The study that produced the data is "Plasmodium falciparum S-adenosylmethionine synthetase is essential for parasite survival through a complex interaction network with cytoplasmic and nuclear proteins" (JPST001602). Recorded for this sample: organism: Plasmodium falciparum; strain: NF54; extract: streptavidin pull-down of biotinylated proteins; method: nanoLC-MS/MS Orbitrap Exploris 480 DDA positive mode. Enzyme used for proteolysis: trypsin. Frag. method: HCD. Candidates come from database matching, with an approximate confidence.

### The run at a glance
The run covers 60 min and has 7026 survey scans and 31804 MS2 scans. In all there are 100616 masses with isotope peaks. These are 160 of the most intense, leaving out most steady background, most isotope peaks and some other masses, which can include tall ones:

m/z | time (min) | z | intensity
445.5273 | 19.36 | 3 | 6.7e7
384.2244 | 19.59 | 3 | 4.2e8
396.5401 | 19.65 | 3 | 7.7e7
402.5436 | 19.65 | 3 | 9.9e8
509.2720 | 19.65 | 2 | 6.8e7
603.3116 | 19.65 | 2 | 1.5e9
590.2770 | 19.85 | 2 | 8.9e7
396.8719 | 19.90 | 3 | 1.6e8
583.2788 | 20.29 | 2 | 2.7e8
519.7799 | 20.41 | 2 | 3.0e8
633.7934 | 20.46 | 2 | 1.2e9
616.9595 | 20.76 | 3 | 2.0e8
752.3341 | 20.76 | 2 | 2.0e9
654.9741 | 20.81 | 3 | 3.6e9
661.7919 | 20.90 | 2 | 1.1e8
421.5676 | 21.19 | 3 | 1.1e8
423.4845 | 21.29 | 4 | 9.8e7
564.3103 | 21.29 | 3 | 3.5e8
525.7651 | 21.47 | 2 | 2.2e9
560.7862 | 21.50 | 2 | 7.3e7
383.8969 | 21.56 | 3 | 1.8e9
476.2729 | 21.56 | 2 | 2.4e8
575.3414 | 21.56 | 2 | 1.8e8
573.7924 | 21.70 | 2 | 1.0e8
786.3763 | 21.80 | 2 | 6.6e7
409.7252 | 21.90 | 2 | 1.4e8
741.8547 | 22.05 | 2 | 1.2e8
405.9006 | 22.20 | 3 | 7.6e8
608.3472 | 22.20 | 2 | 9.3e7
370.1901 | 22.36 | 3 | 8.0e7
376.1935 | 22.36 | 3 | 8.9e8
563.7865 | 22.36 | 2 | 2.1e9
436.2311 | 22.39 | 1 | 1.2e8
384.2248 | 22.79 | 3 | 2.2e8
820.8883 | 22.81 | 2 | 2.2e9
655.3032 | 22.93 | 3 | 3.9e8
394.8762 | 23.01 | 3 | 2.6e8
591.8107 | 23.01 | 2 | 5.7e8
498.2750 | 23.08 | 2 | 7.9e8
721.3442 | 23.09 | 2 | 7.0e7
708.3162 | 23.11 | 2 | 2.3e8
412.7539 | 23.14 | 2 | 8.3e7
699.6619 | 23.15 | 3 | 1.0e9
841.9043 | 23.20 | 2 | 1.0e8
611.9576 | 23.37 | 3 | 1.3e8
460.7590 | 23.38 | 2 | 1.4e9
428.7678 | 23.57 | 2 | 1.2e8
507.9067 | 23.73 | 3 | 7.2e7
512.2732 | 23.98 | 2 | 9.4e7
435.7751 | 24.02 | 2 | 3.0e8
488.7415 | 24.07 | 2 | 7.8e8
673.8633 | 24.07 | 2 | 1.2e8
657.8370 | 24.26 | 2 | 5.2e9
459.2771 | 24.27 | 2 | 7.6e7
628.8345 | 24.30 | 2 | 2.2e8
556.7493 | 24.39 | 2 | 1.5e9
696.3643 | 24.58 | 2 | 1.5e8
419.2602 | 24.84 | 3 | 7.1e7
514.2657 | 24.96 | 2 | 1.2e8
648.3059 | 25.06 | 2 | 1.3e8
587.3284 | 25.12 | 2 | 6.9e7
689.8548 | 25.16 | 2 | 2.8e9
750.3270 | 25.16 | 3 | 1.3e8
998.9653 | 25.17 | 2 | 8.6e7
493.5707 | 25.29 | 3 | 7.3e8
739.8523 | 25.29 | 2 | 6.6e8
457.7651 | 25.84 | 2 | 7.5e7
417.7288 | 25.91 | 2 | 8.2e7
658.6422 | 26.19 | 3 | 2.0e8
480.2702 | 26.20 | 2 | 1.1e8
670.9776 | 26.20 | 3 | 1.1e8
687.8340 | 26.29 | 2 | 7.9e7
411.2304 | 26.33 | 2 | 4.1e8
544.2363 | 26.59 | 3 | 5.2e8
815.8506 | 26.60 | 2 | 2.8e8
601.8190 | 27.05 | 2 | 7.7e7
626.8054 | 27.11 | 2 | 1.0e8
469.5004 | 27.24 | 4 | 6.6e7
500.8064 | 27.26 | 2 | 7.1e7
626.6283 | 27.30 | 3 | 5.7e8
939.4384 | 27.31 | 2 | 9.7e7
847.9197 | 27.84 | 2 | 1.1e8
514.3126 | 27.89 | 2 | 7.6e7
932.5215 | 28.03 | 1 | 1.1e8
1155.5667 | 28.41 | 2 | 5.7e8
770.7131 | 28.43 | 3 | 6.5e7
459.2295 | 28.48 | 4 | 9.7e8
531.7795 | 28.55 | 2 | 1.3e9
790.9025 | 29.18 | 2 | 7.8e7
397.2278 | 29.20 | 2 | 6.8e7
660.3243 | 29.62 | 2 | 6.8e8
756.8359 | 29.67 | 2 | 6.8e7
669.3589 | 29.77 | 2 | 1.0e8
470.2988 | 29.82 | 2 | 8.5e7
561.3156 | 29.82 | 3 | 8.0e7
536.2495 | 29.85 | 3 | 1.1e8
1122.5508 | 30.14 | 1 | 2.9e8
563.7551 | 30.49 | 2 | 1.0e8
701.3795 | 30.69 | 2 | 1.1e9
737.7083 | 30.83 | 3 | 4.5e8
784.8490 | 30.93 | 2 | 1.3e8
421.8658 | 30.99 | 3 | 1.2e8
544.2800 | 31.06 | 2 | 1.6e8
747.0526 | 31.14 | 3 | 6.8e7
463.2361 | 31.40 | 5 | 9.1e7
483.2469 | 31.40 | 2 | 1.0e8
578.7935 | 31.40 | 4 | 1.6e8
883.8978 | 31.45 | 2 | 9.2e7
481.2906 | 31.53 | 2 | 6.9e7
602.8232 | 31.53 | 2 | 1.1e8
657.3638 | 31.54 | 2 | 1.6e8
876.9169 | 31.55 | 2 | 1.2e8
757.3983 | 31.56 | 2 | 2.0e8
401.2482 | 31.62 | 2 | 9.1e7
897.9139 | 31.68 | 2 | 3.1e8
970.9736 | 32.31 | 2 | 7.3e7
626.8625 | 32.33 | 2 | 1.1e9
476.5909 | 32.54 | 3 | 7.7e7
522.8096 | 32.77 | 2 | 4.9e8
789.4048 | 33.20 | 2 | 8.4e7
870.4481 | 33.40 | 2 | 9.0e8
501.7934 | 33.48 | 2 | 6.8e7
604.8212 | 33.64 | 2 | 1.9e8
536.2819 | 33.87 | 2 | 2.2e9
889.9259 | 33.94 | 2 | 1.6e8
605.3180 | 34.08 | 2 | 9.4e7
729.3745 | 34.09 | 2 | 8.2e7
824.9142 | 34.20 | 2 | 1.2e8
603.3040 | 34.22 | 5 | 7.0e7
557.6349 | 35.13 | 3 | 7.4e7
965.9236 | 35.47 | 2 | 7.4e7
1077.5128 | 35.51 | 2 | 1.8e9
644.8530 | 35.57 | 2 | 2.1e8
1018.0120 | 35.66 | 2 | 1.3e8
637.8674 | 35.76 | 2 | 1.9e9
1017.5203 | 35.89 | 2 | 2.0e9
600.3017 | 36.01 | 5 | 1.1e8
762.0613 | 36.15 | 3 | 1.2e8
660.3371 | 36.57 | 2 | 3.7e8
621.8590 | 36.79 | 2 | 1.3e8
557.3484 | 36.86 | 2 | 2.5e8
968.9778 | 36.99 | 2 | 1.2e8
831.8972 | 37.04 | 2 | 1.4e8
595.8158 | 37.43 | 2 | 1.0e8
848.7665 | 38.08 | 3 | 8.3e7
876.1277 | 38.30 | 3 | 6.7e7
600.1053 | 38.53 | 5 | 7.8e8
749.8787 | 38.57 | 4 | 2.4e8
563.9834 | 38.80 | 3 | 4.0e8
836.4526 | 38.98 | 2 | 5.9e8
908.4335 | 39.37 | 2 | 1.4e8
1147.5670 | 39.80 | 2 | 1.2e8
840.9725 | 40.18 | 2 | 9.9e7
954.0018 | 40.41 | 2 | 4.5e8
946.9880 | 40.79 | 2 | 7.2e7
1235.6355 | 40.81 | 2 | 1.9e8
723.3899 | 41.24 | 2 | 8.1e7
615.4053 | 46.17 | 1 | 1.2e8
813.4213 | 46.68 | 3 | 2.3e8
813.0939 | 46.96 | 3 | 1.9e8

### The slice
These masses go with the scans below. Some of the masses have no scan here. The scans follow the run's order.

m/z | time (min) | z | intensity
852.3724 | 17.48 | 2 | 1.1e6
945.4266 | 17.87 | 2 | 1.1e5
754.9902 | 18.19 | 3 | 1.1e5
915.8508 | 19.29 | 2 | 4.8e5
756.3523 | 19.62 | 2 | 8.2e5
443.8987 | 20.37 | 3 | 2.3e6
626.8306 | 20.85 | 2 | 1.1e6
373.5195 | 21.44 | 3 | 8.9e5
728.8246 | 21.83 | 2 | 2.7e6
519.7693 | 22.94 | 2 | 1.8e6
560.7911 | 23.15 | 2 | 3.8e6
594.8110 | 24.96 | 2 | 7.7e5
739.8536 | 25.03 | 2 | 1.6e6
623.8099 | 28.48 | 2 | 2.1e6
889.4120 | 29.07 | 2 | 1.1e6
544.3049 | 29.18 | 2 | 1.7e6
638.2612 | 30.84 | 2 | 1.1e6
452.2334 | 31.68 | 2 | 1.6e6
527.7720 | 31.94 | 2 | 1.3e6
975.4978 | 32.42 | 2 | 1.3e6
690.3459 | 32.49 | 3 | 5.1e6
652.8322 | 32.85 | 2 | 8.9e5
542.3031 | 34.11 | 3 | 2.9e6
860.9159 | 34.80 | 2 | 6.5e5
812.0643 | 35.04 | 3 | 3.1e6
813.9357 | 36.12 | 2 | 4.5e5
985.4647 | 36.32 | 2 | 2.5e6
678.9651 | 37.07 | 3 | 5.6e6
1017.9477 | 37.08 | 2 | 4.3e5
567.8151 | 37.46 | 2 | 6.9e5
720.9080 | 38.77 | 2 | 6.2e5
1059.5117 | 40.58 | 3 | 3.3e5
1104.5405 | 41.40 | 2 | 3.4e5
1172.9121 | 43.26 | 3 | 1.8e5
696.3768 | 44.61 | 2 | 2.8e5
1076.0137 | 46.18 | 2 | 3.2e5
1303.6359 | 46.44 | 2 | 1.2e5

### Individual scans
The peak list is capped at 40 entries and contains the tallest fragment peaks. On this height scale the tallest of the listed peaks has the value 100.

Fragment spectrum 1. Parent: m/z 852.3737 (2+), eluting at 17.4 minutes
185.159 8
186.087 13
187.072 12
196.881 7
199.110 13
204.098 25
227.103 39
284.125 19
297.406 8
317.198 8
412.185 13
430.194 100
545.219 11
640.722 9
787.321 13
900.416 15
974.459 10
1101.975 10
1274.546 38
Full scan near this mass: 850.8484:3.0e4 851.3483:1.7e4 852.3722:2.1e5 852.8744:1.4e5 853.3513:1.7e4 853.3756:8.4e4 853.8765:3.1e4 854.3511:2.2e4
Call: NADNKEDLTSADPEGQ
Assignment confidence: good, 90%
Ion assignments:
  430.194 y4
  227.103 int PE
  1274.546 b12
  204.098 y2
  284.125 int ADP
  900.416 b8
  199.110 int PE-CO
  186.087 b2
  787.321 b7
  412.185 y4-H2O
  187.072 y2-NH3
  545.219 y5

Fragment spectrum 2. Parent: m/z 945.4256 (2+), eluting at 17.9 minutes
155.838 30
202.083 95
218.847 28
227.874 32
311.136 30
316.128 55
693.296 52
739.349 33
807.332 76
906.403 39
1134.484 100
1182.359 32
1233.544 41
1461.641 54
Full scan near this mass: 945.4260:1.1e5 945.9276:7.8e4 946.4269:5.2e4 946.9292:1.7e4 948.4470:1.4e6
Call: SNNINNVNNVNC(cam)GDDVK
Assignment confidence: firm, 99%
Ion assignments:
  1134.484 y10
  202.083 b2
  807.332 y7
  316.128 b3
  1461.641 y13
  693.296 y6
  1233.544 y11
  906.403 y8
  739.349 b7-NH3

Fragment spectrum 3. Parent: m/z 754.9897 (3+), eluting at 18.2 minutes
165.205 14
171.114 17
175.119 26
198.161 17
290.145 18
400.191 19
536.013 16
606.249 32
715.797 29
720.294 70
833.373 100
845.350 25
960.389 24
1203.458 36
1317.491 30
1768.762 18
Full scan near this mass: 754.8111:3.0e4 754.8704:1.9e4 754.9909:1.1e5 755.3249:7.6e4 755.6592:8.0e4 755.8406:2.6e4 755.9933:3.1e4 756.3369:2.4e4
Call: RGDATNDDNEDNIINSNDDR
Assignment confidence: good, 90%
Ion assignments:
  833.373 y7
  720.294 y6
  1203.458 b11
  606.249 y5
  1317.491 b12
  715.797 b13^2+
  175.119 y1
  845.350 b8
  400.191 b4
  290.145 y2

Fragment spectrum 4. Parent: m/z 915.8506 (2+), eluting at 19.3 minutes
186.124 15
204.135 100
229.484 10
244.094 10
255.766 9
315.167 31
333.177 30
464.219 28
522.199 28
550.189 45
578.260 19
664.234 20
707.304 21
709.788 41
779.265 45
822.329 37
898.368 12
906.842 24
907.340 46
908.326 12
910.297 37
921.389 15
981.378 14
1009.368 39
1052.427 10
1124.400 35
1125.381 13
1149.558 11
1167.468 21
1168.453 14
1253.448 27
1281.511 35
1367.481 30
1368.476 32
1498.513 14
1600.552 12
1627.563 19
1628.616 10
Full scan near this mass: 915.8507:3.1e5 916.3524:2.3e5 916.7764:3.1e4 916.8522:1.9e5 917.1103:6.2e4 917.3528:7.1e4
Call: EN(-nh3)GEHNDMVDENMEGK
Assignment confidence: tentative, 60%
Ion assignments:
  204.135 y2
  907.340 p-NH3^2+
  550.189 b5
  779.265 b7
  709.788 y12^2+
  1009.368 b9
  910.297 b8
  822.329 y7
  1281.511 y11
  1124.400 b10
  1368.476 b12 M+1
  315.167 y3-H2O
  1367.481 b12
  333.177 y3
  464.219 y4
  1253.448 b11
  906.842 p-H2O^2+
  1167.468 y10
  707.304 y6
  664.234 b6
  578.260 y5
  1627.563 b14
  186.124 y2-H2O
  921.389 y8
  1498.513 b13
  981.378 a9
  244.094 int EN

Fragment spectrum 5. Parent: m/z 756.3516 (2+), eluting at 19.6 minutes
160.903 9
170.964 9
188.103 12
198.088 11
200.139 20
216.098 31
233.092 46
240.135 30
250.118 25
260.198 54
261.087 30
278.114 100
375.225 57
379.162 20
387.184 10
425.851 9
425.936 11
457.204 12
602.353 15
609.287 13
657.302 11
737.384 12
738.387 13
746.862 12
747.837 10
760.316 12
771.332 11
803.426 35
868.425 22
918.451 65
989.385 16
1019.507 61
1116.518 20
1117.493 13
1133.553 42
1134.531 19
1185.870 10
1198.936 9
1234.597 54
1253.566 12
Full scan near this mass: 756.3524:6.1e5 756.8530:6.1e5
Call: YNTNTDSNNIDIK
Assignment confidence: firm, 99%
Ion assignments:
  278.114 b2
  918.451 y8
  1019.507 y9
  375.225 y3
  260.198 y2
  1234.597 y11
  1133.553 y10
  803.426 y7
  216.098 int NT
  261.087 b2-NH3
  250.118 a2
  1116.518 y10-NH3
  379.162 b3
  602.353 y5
  609.287 y11-NH3^2+
  188.103 int NT-CO
  457.204 int NNID
  198.088 int NT-H2O
  747.837 p-NH3^2+

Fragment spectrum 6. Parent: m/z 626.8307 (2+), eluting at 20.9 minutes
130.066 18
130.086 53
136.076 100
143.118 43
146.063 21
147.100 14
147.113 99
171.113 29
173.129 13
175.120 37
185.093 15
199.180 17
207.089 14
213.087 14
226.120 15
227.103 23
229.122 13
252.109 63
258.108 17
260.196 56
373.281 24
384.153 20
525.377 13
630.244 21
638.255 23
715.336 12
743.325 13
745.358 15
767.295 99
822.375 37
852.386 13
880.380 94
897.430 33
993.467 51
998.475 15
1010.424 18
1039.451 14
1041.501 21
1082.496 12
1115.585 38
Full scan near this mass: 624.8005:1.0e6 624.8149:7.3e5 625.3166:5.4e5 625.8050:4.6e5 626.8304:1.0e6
Call: HNEEQEIIIK
Assignment confidence: firm, 99%
Ion assignments:
  147.113 y1
  767.295 b6
  880.380 b7
  252.109 b2
  260.196 y2
  130.086 y1-NH3
  993.467 b8
  1115.585 y9
  373.281 y3
  638.255 b5
  384.153 b6^2+
  258.108 int EQ
  852.386 a7

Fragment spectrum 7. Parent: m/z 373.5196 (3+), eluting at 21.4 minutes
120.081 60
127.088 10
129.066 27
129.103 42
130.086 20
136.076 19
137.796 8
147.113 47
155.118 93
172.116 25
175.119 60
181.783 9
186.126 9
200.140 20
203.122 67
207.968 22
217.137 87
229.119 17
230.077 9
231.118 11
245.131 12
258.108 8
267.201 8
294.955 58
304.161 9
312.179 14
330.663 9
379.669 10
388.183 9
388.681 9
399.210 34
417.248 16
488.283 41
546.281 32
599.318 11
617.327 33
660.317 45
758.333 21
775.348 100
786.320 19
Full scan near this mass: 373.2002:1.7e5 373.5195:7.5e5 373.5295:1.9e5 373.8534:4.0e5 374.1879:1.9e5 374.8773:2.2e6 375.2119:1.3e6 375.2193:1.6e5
Call: VMIDNFSHR
Assignment confidence: firm, 99%
Ion assignments:
  775.348 y6
  217.137 int MI-CO
  203.122 a2
  175.119 y1
  120.081 imm F
  660.317 y5
  399.210 y3
  546.281 y4
  758.333 y6-NH3
  229.119 int ID
  312.179 y2
  245.131 int MI
  231.118 b2
  379.669 y6-NH3^2+
  330.663 y5^2+
  388.183 y6^2+
  230.077 int DN

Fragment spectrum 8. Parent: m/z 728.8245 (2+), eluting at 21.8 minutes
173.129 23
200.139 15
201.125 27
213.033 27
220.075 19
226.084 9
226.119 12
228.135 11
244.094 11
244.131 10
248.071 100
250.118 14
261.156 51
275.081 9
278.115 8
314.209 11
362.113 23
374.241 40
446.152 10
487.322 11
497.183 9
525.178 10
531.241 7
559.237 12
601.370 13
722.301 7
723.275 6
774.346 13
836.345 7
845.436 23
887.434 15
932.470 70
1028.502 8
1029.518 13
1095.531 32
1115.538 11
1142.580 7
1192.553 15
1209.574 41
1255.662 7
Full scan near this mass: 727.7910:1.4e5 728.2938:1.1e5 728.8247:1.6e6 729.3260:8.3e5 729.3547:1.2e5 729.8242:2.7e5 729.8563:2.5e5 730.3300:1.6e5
Call: SC(cam)NYSDENILNK
Assignment confidence: firm, 99%
Ion assignments:
  248.071 b2
  932.470 y8
  261.156 y2
  1209.574 y10
  374.241 y3
  1095.531 y9
  362.113 b3
  845.436 y7
  220.075 a2
  1192.553 y10-NH3
  200.139 int NI-CO
  250.118 int NY-CO
  601.370 y5
  228.135 int NI
  244.094 int EN
  487.322 y4
  525.178 b4
  446.152 int SDEN
  244.131 y2-NH3
  497.183 a4
  226.084 int EN-H2O
  275.081 int C(cam)N
  278.115 int NY

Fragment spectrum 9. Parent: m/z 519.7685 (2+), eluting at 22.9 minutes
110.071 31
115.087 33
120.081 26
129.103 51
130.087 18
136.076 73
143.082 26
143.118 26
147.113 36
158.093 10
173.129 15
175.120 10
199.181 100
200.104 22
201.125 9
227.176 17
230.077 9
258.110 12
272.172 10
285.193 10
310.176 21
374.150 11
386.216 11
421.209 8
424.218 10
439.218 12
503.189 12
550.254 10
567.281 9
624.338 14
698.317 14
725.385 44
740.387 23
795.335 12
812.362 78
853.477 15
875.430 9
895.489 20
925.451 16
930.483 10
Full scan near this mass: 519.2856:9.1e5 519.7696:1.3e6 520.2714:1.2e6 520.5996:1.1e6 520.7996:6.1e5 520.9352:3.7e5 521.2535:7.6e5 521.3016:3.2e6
Call: LINMQEYK
Assignment confidence: firm, 99%
Ion assignments:
  199.181 a2
  812.362 y6
  136.076 imm Y
  129.103 y1-H2O
  147.113 y1
  310.176 y2
  130.087 y1-NH3
  227.176 b2
  925.451 y7
  698.317 y5
  795.335 y6-NH3
  503.189 int NMQE
  439.218 y3
  258.110 int QE
  374.150 int NMQ
  550.254 y4-NH3
  567.281 y4
  421.209 y3-H2O
Another precursor seems to contribute: AAGITSLNYK, charge 2, m/z 519.29; its peaks: b2 143.082, b3 200.104, y3 424.218, y5 624.338, y6 725.385, y8 895.489

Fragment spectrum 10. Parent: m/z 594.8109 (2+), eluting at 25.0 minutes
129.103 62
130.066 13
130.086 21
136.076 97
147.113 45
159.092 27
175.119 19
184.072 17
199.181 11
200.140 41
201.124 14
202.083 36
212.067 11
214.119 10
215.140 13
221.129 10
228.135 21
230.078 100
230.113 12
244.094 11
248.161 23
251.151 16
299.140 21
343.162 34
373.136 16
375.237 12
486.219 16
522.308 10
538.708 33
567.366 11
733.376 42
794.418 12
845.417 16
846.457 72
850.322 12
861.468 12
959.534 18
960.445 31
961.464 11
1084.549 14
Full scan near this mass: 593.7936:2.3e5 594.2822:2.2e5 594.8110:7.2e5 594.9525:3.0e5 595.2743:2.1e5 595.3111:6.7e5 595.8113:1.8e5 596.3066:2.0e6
Call: NDILNEEITK
Assignment confidence: firm, 99%
Ion assignments:
  230.078 b2
  846.457 y7
  129.103 y1-H2O
  147.113 y1
  733.376 y6
  202.083 a2
  343.162 b3
  248.161 y2
  130.086 y1-NH3
  959.534 y8
  373.136 int NEE
  486.219 int LNEE
  212.067 b2-H2O

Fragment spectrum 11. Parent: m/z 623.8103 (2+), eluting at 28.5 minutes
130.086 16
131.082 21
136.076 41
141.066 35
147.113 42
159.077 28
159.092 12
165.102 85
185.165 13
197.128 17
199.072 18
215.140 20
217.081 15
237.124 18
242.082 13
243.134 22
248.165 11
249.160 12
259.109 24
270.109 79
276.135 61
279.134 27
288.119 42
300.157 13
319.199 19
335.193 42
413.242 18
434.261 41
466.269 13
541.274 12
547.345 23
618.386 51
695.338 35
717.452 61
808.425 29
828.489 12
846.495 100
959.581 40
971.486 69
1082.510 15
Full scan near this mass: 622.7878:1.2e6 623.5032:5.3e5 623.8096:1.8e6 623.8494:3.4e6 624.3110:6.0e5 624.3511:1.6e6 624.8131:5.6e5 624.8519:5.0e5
Call: FQYINDFTAK
Assignment confidence: firm, 99%
Ion assignments:
  971.486 y8
  276.135 b2
  147.113 y1
  136.076 imm Y
  695.338 y6
  808.425 y7
  259.109 b2-NH3
  319.199 y3
  130.086 y1-NH3
  466.269 y4
  541.274 y9-H2O^2+
Another precursor seems to contribute: ASEIEVAIVSTK, charge 2, m/z 623.85; its peaks: b2 159.077, b3 288.119, y3 335.193, y4 434.261, y5 547.345, y6 618.386, y7 717.452, y8 846.495, y9 959.581

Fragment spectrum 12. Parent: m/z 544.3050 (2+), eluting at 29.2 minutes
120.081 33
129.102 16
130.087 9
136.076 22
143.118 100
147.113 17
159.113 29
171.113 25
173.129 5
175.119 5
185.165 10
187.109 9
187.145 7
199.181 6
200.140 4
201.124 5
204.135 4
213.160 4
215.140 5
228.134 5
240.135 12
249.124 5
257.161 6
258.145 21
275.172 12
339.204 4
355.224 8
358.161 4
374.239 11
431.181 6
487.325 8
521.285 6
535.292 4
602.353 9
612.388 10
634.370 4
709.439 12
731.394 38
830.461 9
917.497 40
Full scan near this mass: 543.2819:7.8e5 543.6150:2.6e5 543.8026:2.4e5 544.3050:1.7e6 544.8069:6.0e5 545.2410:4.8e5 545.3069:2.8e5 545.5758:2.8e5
Call: GISVEDLVQK
Assignment confidence: firm, 99%
Ion assignments:
  143.118 a2
  917.497 y8
  731.394 y6
  159.113 int SV-CO
  171.113 b2
  258.145 b3
  147.113 y1
  129.102 y1-H2O
  240.135 b3-H2O
  275.172 y2
  374.239 y3
  185.165 int LV-CO
  602.353 y5
  187.109 int SV
  130.087 y1-NH3
  830.461 y7
  487.325 y4
  257.161 y2-H2O
  201.124 int IS
  173.129 int IS-CO
  228.134 int VQ
  358.161 int EDL
  200.140 int VQ-CO
  213.160 int LV
  339.204 b4-H2O

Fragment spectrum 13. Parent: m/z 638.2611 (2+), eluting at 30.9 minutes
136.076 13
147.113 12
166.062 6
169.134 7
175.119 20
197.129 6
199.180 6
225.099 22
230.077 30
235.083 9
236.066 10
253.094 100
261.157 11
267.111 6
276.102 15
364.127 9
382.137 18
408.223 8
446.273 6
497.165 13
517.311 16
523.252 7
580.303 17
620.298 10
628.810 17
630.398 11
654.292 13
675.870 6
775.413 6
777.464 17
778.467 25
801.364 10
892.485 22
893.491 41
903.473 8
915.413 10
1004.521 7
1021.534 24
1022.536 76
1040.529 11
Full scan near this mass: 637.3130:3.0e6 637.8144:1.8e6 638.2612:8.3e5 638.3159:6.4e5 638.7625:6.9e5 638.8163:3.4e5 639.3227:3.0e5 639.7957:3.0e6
Call: DNMNFMDFNK
Assignment confidence: good, 90%
Ion assignments:
  230.077 b2
  654.292 y5
  147.113 y1
  261.157 y2
  915.413 y7
  801.364 y6
  408.223 y3
  523.252 y4

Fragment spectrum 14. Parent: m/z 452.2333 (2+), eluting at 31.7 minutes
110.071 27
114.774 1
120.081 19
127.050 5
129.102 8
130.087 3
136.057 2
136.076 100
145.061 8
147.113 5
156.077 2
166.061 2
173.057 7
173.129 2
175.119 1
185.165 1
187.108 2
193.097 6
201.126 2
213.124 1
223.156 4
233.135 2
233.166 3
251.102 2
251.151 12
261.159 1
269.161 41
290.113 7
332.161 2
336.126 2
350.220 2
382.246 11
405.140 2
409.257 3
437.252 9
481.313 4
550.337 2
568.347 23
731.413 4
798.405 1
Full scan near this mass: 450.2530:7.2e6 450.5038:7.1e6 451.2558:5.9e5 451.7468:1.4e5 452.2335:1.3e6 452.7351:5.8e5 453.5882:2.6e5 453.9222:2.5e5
Call: not identified

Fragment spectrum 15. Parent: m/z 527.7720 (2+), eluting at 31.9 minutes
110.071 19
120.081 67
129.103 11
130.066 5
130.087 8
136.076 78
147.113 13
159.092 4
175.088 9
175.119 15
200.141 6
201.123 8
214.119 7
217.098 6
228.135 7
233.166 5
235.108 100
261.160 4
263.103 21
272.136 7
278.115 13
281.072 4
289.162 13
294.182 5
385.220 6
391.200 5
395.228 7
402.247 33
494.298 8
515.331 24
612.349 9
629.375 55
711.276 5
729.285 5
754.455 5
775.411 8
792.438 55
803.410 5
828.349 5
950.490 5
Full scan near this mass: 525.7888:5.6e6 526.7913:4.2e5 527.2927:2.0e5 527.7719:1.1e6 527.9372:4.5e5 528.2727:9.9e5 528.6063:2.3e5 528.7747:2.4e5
Call: DFYNILNR
Assignment confidence: firm, 99%
Ion assignments:
  235.108 a2
  136.076 imm Y
  120.081 imm F
  792.438 y6
  629.375 y5
  402.247 y3
  515.331 y4
  263.103 b2
  175.119 y1
  289.162 y2
  278.115 int YN
  612.349 y5-NH3
  775.411 y6-NH3
  272.136 y2-NH3
  228.135 int NI
  385.220 y3-NH3
  200.141 int NI-CO
  391.200 int YNI
Another precursor seems to contribute: GSDHSTGSVFIVTFK, charge 3, m/z 527.94; its peaks: y1 147.113, y2 294.182, y3 395.228, y4 494.298, b8 729.285, y6 754.455, b9 828.349

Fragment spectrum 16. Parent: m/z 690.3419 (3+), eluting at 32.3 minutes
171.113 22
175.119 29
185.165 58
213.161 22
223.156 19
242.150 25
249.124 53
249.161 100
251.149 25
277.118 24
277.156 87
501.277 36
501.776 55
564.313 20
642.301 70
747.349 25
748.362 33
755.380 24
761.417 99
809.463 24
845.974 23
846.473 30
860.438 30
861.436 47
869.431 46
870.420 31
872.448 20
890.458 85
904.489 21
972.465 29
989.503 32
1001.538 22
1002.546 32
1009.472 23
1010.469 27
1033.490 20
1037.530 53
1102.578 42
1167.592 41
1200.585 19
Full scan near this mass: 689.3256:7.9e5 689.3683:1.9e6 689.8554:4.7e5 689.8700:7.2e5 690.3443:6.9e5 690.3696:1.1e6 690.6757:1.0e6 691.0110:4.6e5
Call: HIYNNLNYFEGSDITLR
Assignment confidence: firm, 99%
Ion assignments:
  761.417 y7
  890.458 y8
  642.301 b5
  1037.530 y9
  869.431 b7
  175.119 y1
  251.149 b2
  755.380 b6
  872.448 y8-H2O
  1200.585 y10
  223.156 a2

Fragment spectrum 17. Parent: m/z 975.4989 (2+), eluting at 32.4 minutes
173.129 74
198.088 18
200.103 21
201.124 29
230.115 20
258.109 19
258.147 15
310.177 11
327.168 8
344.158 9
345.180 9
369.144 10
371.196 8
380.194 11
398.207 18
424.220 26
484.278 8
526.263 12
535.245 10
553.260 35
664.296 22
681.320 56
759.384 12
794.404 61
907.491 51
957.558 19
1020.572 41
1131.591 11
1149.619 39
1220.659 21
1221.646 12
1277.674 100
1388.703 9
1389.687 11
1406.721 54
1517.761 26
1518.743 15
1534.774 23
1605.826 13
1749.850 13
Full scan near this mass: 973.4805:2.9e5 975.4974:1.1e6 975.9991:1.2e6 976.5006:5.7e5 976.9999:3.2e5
Call: SIGSAQEGAELLLQENYK
Assignment confidence: firm, 99%
Ion assignments:
  1277.674 y11
  173.129 a2
  794.404 y6
  681.320 y5
  1406.721 y12
  907.491 y7
  1020.572 y8
  1149.619 y9
  553.260 y4
  201.124 b2
  1517.761 y13-NH3
  424.220 y3
  1534.774 y13
  664.296 y5-NH3
  1220.659 y10
  200.103 int AQ
  230.115 int QE-CO
  258.109 int QE
  398.207 b5-H2O
  258.147 b3
  1749.850 y16
  1605.826 y14
  759.384 y13-NH3^2+
  526.263 b6-H2O
  1131.591 y9-H2O
  1389.687 y12-NH3
  310.177 y2
  535.245 y4-H2O
  345.180 b4
  1388.703 y12-H2O
  344.158 int GSAQ
  484.278 int LLQE
  327.168 b4-H2O
  371.196 int LQE

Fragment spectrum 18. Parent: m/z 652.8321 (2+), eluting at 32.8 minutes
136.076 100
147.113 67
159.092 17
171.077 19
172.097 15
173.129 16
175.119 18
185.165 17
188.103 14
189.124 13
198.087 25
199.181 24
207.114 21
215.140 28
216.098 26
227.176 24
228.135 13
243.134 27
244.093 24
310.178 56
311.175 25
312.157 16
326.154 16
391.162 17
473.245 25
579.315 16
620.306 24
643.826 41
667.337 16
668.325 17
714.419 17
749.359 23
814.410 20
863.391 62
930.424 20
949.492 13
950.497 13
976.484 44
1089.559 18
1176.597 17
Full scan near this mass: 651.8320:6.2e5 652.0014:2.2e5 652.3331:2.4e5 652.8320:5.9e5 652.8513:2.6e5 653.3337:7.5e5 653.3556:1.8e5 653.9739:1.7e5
Call: QSLLNEFYYK
Assignment confidence: firm, 99%
Ion assignments:
  136.076 imm Y
  147.113 y1
  863.391 y6
  310.178 y2
  976.484 y7
  643.826 p-H2O^2+
  216.098 b2
  198.087 b2-H2O
  473.245 y3
  311.175 b3-H2O
  227.176 int LL
  620.306 y4
  199.181 int LL-CO
  244.093 int NE
  749.359 y5
  814.410 b7-H2O
  1089.559 y8
  1176.597 y9
  391.162 int NEF
  668.325 b6-NH3
  667.337 b6-H2O
  312.157 b3-NH3
  188.103 a2
  228.135 int LN

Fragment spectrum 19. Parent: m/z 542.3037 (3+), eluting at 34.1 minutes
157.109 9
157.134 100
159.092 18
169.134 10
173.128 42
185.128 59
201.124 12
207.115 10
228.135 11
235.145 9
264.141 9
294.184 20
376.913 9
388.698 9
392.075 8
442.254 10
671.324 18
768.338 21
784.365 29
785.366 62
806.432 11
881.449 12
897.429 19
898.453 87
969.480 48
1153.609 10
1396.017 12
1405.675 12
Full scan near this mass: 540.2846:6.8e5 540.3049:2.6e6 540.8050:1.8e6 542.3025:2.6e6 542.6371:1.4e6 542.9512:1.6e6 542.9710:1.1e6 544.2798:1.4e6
Call: unidentified

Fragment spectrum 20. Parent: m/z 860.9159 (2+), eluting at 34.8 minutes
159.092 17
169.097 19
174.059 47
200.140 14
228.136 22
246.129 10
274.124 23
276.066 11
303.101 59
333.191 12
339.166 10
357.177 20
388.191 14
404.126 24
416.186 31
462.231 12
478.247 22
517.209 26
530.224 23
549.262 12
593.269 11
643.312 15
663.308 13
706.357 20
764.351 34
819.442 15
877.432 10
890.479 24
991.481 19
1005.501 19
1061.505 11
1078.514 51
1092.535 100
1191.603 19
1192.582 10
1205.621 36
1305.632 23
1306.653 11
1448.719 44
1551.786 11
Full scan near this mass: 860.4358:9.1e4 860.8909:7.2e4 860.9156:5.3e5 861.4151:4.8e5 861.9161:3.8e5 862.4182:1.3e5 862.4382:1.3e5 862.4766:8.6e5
Call: (ac)-MEINISNITNSSNNK
Assignment confidence: firm, 99%
Ion assignments:
  303.101 b2
  1078.514 y10
  174.059 b1
  764.351 y7
  416.186 b3
  530.224 b4
  1305.632 y12
  228.136 int IN
  357.177 int EIN
  1191.603 y11
  991.481 y9
  643.312 b5
  388.191 a3
  200.140 int IN-CO
  663.308 y6
  462.231 y4
  549.262 y5
  877.432 y8
  339.166 int EIN-H2O

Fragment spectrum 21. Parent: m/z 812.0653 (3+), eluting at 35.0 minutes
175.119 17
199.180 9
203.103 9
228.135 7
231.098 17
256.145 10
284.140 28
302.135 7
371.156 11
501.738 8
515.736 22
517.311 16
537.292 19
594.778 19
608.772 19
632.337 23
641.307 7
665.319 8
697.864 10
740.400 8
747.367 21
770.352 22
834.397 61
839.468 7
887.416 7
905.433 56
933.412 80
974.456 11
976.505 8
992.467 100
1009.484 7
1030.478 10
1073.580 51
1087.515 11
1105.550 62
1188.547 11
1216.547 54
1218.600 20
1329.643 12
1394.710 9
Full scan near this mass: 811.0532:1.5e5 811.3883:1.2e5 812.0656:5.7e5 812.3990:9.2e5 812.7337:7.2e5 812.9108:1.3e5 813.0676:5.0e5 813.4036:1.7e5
Call: VQFHEEYPWILSASDDQTIR
Assignment confidence: firm, 99%
Ion assignments:
  992.467 y9
  933.412 b7
  1105.550 y10
  834.397 y7
  905.433 y8
  1216.547 b9
  284.140 int PW
  632.337 y5
  515.736 b8^2+
  770.352 b6
  747.367 y6
  608.772 b9^2+
  175.119 y1
  517.311 y4
  974.456 y9-H2O
  1188.547 a9
  256.145 int PW-CO
  665.319 b10^2+
  887.416 y8-H2O
  641.307 b5
  228.135 b2

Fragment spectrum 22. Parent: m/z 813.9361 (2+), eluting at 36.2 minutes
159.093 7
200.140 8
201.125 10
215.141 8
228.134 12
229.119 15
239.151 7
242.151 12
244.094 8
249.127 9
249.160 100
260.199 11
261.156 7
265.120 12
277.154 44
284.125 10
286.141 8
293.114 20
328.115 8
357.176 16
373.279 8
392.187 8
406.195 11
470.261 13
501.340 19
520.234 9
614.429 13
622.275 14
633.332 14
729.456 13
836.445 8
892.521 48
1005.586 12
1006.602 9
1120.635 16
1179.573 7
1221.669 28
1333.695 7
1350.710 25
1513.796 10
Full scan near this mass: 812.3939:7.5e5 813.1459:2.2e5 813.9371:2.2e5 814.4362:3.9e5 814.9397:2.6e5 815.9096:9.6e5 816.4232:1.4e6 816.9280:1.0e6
Call: IYETDIYDIQIIK
Assignment confidence: firm, 99%
Ion assignments:
  249.160 a2
  892.521 y7
  277.154 b2
  1221.669 y10
  1350.710 y11
  293.114 int YE
  501.340 y4
  1120.635 y9
  357.176 int DIQ
  229.119 int DI
  622.275 b5
  470.261 int DIQI
  614.429 y5
  729.456 y6
  1005.586 y8
  242.151 int IQ
  265.120 int YE-CO
  260.199 y2
  406.195 b3
  201.125 int DI-CO
  1513.796 y12
  373.279 y3
  1333.695 y11-NH3

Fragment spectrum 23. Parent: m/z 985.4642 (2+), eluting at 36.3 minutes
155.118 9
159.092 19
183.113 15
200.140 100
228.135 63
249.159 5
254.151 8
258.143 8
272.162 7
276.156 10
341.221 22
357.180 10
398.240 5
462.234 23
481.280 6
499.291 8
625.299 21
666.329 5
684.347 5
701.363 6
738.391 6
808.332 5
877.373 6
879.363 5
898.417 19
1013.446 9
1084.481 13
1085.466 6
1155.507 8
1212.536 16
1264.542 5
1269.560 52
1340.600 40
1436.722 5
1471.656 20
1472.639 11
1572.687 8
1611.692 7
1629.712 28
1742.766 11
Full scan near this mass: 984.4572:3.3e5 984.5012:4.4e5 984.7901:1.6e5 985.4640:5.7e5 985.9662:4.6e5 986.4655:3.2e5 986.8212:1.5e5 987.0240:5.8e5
Call: NILGTMAGGAADC(cam)LYWEK
Assignment confidence: firm, 99%
Ion assignments:
  200.140 a2
  228.135 b2
  1269.560 y11
  1340.600 y12
  1629.712 y15
  462.234 y3
  341.221 b3
  625.299 y4
  1471.656 y13
  898.417 y6
  159.092 imm W
  1212.536 y10
  1084.481 y8
  1742.766 y16
  276.156 y2
  1013.446 y7
  258.143 y2-H2O
  1572.687 y14
  254.151 int LGT-H2O
  1155.507 y9
  499.291 b5
  1611.692 y15-H2O
  272.162 int LGT
  481.280 b5-H2O
  701.363 b7
  738.391 y5
  398.240 b4
  684.347 b7-NH3

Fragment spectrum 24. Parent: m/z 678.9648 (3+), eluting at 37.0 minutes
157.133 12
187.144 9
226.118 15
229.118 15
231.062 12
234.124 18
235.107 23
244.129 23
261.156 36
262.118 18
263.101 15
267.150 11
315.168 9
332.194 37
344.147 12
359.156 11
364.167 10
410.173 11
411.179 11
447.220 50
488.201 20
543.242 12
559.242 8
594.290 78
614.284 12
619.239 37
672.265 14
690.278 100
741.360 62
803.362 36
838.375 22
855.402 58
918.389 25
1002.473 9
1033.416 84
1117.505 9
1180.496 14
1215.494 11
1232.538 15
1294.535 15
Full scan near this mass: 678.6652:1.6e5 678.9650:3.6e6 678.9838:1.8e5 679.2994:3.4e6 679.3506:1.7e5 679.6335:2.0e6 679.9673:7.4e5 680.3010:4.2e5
Call: KDDEMALDDFNFFDANK
Assignment confidence: firm, 99%
Ion assignments:
  690.278 b6
  1033.416 b9
  594.290 y5
  741.360 y6
  855.402 y7
  447.220 y4
  332.194 y3
  619.239 b5
  803.362 b7
  261.156 y2
  918.389 b8
  235.107 int DF-CO
  244.129 b2
  838.375 y7-NH3
  488.201 b4
  234.124 int FN-CO
  262.118 int FN
  1294.535 b11
  263.101 int DF
  1232.538 y10
  229.118 int LD
  226.118 b2-H2O
  1180.496 b10
  672.265 b6-H2O
  231.062 int DD
  344.147 int LDD
  1215.494 y10-NH3
  359.156 b3
  410.173 int FFD
  1002.473 y8
  1117.505 y9
  315.168 y3-NH3

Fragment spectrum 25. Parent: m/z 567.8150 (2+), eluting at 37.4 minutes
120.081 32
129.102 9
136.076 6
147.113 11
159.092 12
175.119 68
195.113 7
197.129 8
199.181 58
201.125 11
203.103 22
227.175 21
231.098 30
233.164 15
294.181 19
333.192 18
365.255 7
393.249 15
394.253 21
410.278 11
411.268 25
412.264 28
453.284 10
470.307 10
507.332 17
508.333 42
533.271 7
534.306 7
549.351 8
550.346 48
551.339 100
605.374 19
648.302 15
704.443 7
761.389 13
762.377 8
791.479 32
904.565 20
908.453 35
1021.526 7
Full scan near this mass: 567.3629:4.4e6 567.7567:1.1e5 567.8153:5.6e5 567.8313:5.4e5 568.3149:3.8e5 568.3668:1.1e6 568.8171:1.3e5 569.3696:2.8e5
Call: ILFIDAEWK
Assignment confidence: firm, 99%
Ion assignments:
  199.181 a2
  908.453 y7
  120.081 imm F
  227.175 b2
  333.192 y2
  648.302 y5
  761.389 y6
  159.092 imm W
  147.113 y1
  129.102 y1-H2O
  533.271 y4
  1021.526 y8

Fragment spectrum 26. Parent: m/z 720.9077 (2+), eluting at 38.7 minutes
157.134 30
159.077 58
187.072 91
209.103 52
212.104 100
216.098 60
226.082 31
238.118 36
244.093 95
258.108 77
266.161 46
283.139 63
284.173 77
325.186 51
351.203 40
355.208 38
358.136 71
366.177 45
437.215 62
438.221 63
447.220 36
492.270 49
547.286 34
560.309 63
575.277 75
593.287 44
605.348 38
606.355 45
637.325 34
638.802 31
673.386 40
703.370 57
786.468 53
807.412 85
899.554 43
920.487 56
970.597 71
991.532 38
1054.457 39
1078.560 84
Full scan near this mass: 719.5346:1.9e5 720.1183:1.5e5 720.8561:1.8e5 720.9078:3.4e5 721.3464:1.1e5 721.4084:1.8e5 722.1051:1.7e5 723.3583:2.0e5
Call: NENLALLILNEGK
Assignment confidence: firm, 99%
Ion assignments:
  244.093 b2
  358.136 b3
  970.597 y9
  560.309 y5
  216.098 a2
  786.468 y7
  899.554 y8
  673.386 y6
  447.220 y4
  637.325 b6-H2O
  226.082 b2-H2O

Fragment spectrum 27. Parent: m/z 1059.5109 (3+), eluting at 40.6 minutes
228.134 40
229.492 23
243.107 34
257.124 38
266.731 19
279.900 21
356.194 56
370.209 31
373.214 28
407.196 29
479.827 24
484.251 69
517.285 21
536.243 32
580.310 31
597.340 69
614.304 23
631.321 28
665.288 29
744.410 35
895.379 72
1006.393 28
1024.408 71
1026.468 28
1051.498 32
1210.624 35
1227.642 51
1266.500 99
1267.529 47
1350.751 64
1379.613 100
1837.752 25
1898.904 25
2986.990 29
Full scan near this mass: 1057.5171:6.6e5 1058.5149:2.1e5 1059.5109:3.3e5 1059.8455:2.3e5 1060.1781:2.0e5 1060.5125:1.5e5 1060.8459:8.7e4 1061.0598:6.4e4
Call: NIQQIFQQNILENDVLNQETEEEMEK
Assignment confidence: firm, 99%
Ion assignments:
  1379.613 y11
  1266.500 y10
  895.379 y7
  1024.408 y8
  597.340 b5
  484.251 b4
  356.194 b3
  1227.642 b10
  228.134 b2
  257.124 int QQ
  1210.624 b10-NH3
  744.410 b6
  536.243 y4
  370.209 int IQQ
  580.310 b5-NH3
  407.196 y3
  665.288 y5
  1006.393 y8-H2O

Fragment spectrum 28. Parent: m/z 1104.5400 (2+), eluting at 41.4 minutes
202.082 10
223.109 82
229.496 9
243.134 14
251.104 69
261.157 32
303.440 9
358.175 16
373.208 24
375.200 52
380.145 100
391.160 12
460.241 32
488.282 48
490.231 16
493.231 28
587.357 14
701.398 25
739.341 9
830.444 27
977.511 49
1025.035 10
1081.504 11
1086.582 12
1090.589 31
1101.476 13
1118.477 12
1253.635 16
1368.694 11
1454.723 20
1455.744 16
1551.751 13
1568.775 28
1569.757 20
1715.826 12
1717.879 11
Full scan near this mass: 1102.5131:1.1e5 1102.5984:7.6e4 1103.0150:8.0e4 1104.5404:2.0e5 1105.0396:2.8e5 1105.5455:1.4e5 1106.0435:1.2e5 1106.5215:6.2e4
Call: SYELFNSNYIFENVINNK
Assignment confidence: firm, 99%
Ion assignments:
  380.145 b3
  223.109 a2
  251.104 b2
  375.200 y3
  977.511 y8
  488.282 y4
  261.157 y2
  1090.589 y9
  493.231 b4
  1568.775 y13
  830.444 y7
  701.398 y6
  1454.723 y12
  358.175 y3-NH3
  1253.635 y10
  490.231 int FENV
  243.134 int EL
  587.357 y5
  1551.751 y13-NH3
  391.160 int FEN
  1118.477 b9
  1715.826 y14
  202.082 int NS

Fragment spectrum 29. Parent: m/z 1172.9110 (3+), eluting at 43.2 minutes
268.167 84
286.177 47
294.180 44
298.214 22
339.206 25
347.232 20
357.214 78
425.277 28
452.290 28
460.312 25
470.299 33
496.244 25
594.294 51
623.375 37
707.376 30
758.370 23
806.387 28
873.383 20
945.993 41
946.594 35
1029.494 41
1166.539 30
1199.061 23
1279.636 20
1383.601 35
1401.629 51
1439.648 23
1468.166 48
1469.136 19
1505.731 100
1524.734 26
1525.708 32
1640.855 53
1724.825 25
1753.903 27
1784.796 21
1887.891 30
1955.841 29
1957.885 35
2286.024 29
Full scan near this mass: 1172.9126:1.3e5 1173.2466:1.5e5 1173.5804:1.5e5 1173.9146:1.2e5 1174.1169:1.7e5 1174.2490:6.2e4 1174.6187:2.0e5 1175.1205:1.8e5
Call: ATLALLGSYTIQSELGDYDPELHGVDYVSDFK
Assignment confidence: good, 90%
Ion assignments:
  1505.731 y13
  268.167 b3-H2O
  357.214 b4
  286.177 b3
  294.180 y2
  1029.494 y9
  470.299 b5
  1166.539 y10
  1955.841 y17
  452.290 b5-H2O
  339.206 b4-H2O
  496.244 y4
  758.370 y6
  298.214 int LAL
  873.383 y7
  1279.636 y11

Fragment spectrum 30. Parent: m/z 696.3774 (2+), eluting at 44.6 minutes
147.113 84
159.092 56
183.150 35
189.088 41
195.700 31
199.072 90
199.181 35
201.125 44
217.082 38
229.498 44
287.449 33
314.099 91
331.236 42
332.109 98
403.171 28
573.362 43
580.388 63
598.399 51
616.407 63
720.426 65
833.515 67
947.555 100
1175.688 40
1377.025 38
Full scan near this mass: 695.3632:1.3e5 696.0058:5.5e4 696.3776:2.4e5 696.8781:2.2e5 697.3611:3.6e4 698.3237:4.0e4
Call: DTDLNLFLEALK
Assignment confidence: firm, 99%
Ion assignments:
  947.555 y8
  332.109 b3
  314.099 b3-H2O
  199.072 b2-H2O
  147.113 y1
  833.515 y7
  720.426 y6
  573.362 y5
  331.236 y3
  189.088 a2
  217.082 b2

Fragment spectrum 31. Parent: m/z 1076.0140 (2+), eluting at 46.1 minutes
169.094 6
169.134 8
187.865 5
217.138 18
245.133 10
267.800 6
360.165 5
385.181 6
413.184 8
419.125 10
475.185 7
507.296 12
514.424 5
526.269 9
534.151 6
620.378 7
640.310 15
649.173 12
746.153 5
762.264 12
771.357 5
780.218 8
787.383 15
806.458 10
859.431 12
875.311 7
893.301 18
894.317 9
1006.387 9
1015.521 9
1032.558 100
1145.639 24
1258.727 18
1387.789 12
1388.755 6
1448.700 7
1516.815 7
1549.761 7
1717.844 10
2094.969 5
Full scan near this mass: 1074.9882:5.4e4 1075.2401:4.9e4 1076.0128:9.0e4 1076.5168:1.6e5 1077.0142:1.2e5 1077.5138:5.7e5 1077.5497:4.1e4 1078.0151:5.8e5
Call: IMDDC(cam)EEIIPEWLNFVK
Assignment confidence: firm, 99%
Ion assignments:
  1032.558 y8
  1145.639 y9
  893.301 b7
  1258.727 y10
  217.138 a2
  640.310 int PEWLN
  787.383 int PEWLNF
  507.296 y4
  419.125 int C(cam)EE
  245.133 b2
  806.458 y6
  1006.387 b8
  1015.521 y8-NH3
  526.269 int IPEW
  413.184 int PEW
  1516.815 y12
  475.185 b4
  620.378 y5
  534.151 int DC(cam)EE
  360.165 b3

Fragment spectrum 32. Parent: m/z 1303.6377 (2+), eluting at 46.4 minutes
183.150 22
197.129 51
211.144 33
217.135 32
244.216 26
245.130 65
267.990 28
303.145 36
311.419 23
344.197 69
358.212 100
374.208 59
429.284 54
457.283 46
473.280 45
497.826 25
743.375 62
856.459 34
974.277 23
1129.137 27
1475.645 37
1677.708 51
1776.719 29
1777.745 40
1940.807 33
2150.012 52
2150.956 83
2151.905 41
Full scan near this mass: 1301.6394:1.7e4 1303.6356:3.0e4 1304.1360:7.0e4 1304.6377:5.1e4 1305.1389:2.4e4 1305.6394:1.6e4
Call: VPFLPLYVTTC(cam)DNDDLPTLEFH
Assignment confidence: good, 90%
Ion assignments:
  358.212 int PFL
  344.197 b3
  743.375 y6
  374.208 int PLY
  429.284 a4
  1677.708 y14
  197.129 b2
  457.283 b4
  473.280 int PLYV
  303.145 y2
  856.459 y7

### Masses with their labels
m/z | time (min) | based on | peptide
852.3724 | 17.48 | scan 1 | NADNKEDLTSADPEGQ
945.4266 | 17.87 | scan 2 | SNNINNVNNVNC(cam)GDDVK
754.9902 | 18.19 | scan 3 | RGDATNDDNEDNIINSNDDR
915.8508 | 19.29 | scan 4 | EN(-nh3)GEHNDMVDENMEGK (uncertain)
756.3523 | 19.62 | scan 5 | YNTNTDSNNIDIK
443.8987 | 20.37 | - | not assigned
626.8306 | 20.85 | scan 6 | HNEEQEIIIK
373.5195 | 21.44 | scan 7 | VMIDNFSHR
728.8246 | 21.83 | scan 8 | SC(cam)NYSDENILNK
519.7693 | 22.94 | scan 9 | LINMQEYK
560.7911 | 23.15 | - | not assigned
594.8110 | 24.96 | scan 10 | NDILNEEITK
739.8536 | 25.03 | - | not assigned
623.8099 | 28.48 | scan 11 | FQYINDFTAK
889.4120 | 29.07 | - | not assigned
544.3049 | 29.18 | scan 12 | GISVEDLVQK
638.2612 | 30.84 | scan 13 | DNMNFMDFNK
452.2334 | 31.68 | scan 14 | not assigned
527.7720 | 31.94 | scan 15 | DFYNILNR
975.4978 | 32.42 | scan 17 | SIGSAQEGAELLLQENYK
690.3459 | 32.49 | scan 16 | HIYNNLNYFEGSDITLR
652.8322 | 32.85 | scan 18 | QSLLNEFYYK
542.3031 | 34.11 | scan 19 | not assigned
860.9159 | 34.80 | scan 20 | (ac)-MEINISNITNSSNNK
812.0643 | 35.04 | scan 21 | VQFHEEYPWILSASDDQTIR
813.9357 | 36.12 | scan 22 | IYETDIYDIQIIK
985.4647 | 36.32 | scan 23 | NILGTMAGGAADC(cam)LYWEK
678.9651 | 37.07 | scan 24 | KDDEMALDDFNFFDANK
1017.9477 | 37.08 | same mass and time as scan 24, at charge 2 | KDDEMALDDFNFFDANK
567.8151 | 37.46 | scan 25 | ILFIDAEWK
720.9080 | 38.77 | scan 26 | NENLALLILNEGK
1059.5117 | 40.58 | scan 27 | NIQQIFQQNILENDVLNQETEEEMEK
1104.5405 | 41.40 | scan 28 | SYELFNSNYIFENVINNK
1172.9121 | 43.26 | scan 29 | ATLALLGSYTIQSELGDYDPELHGVDYVSDFK
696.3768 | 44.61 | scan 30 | DTDLNLFLEALK
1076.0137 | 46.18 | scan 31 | IMDDC(cam)EEIIPEWLNFVK
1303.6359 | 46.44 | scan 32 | VPFLPLYVTTC(cam)DNDDLPTLEFH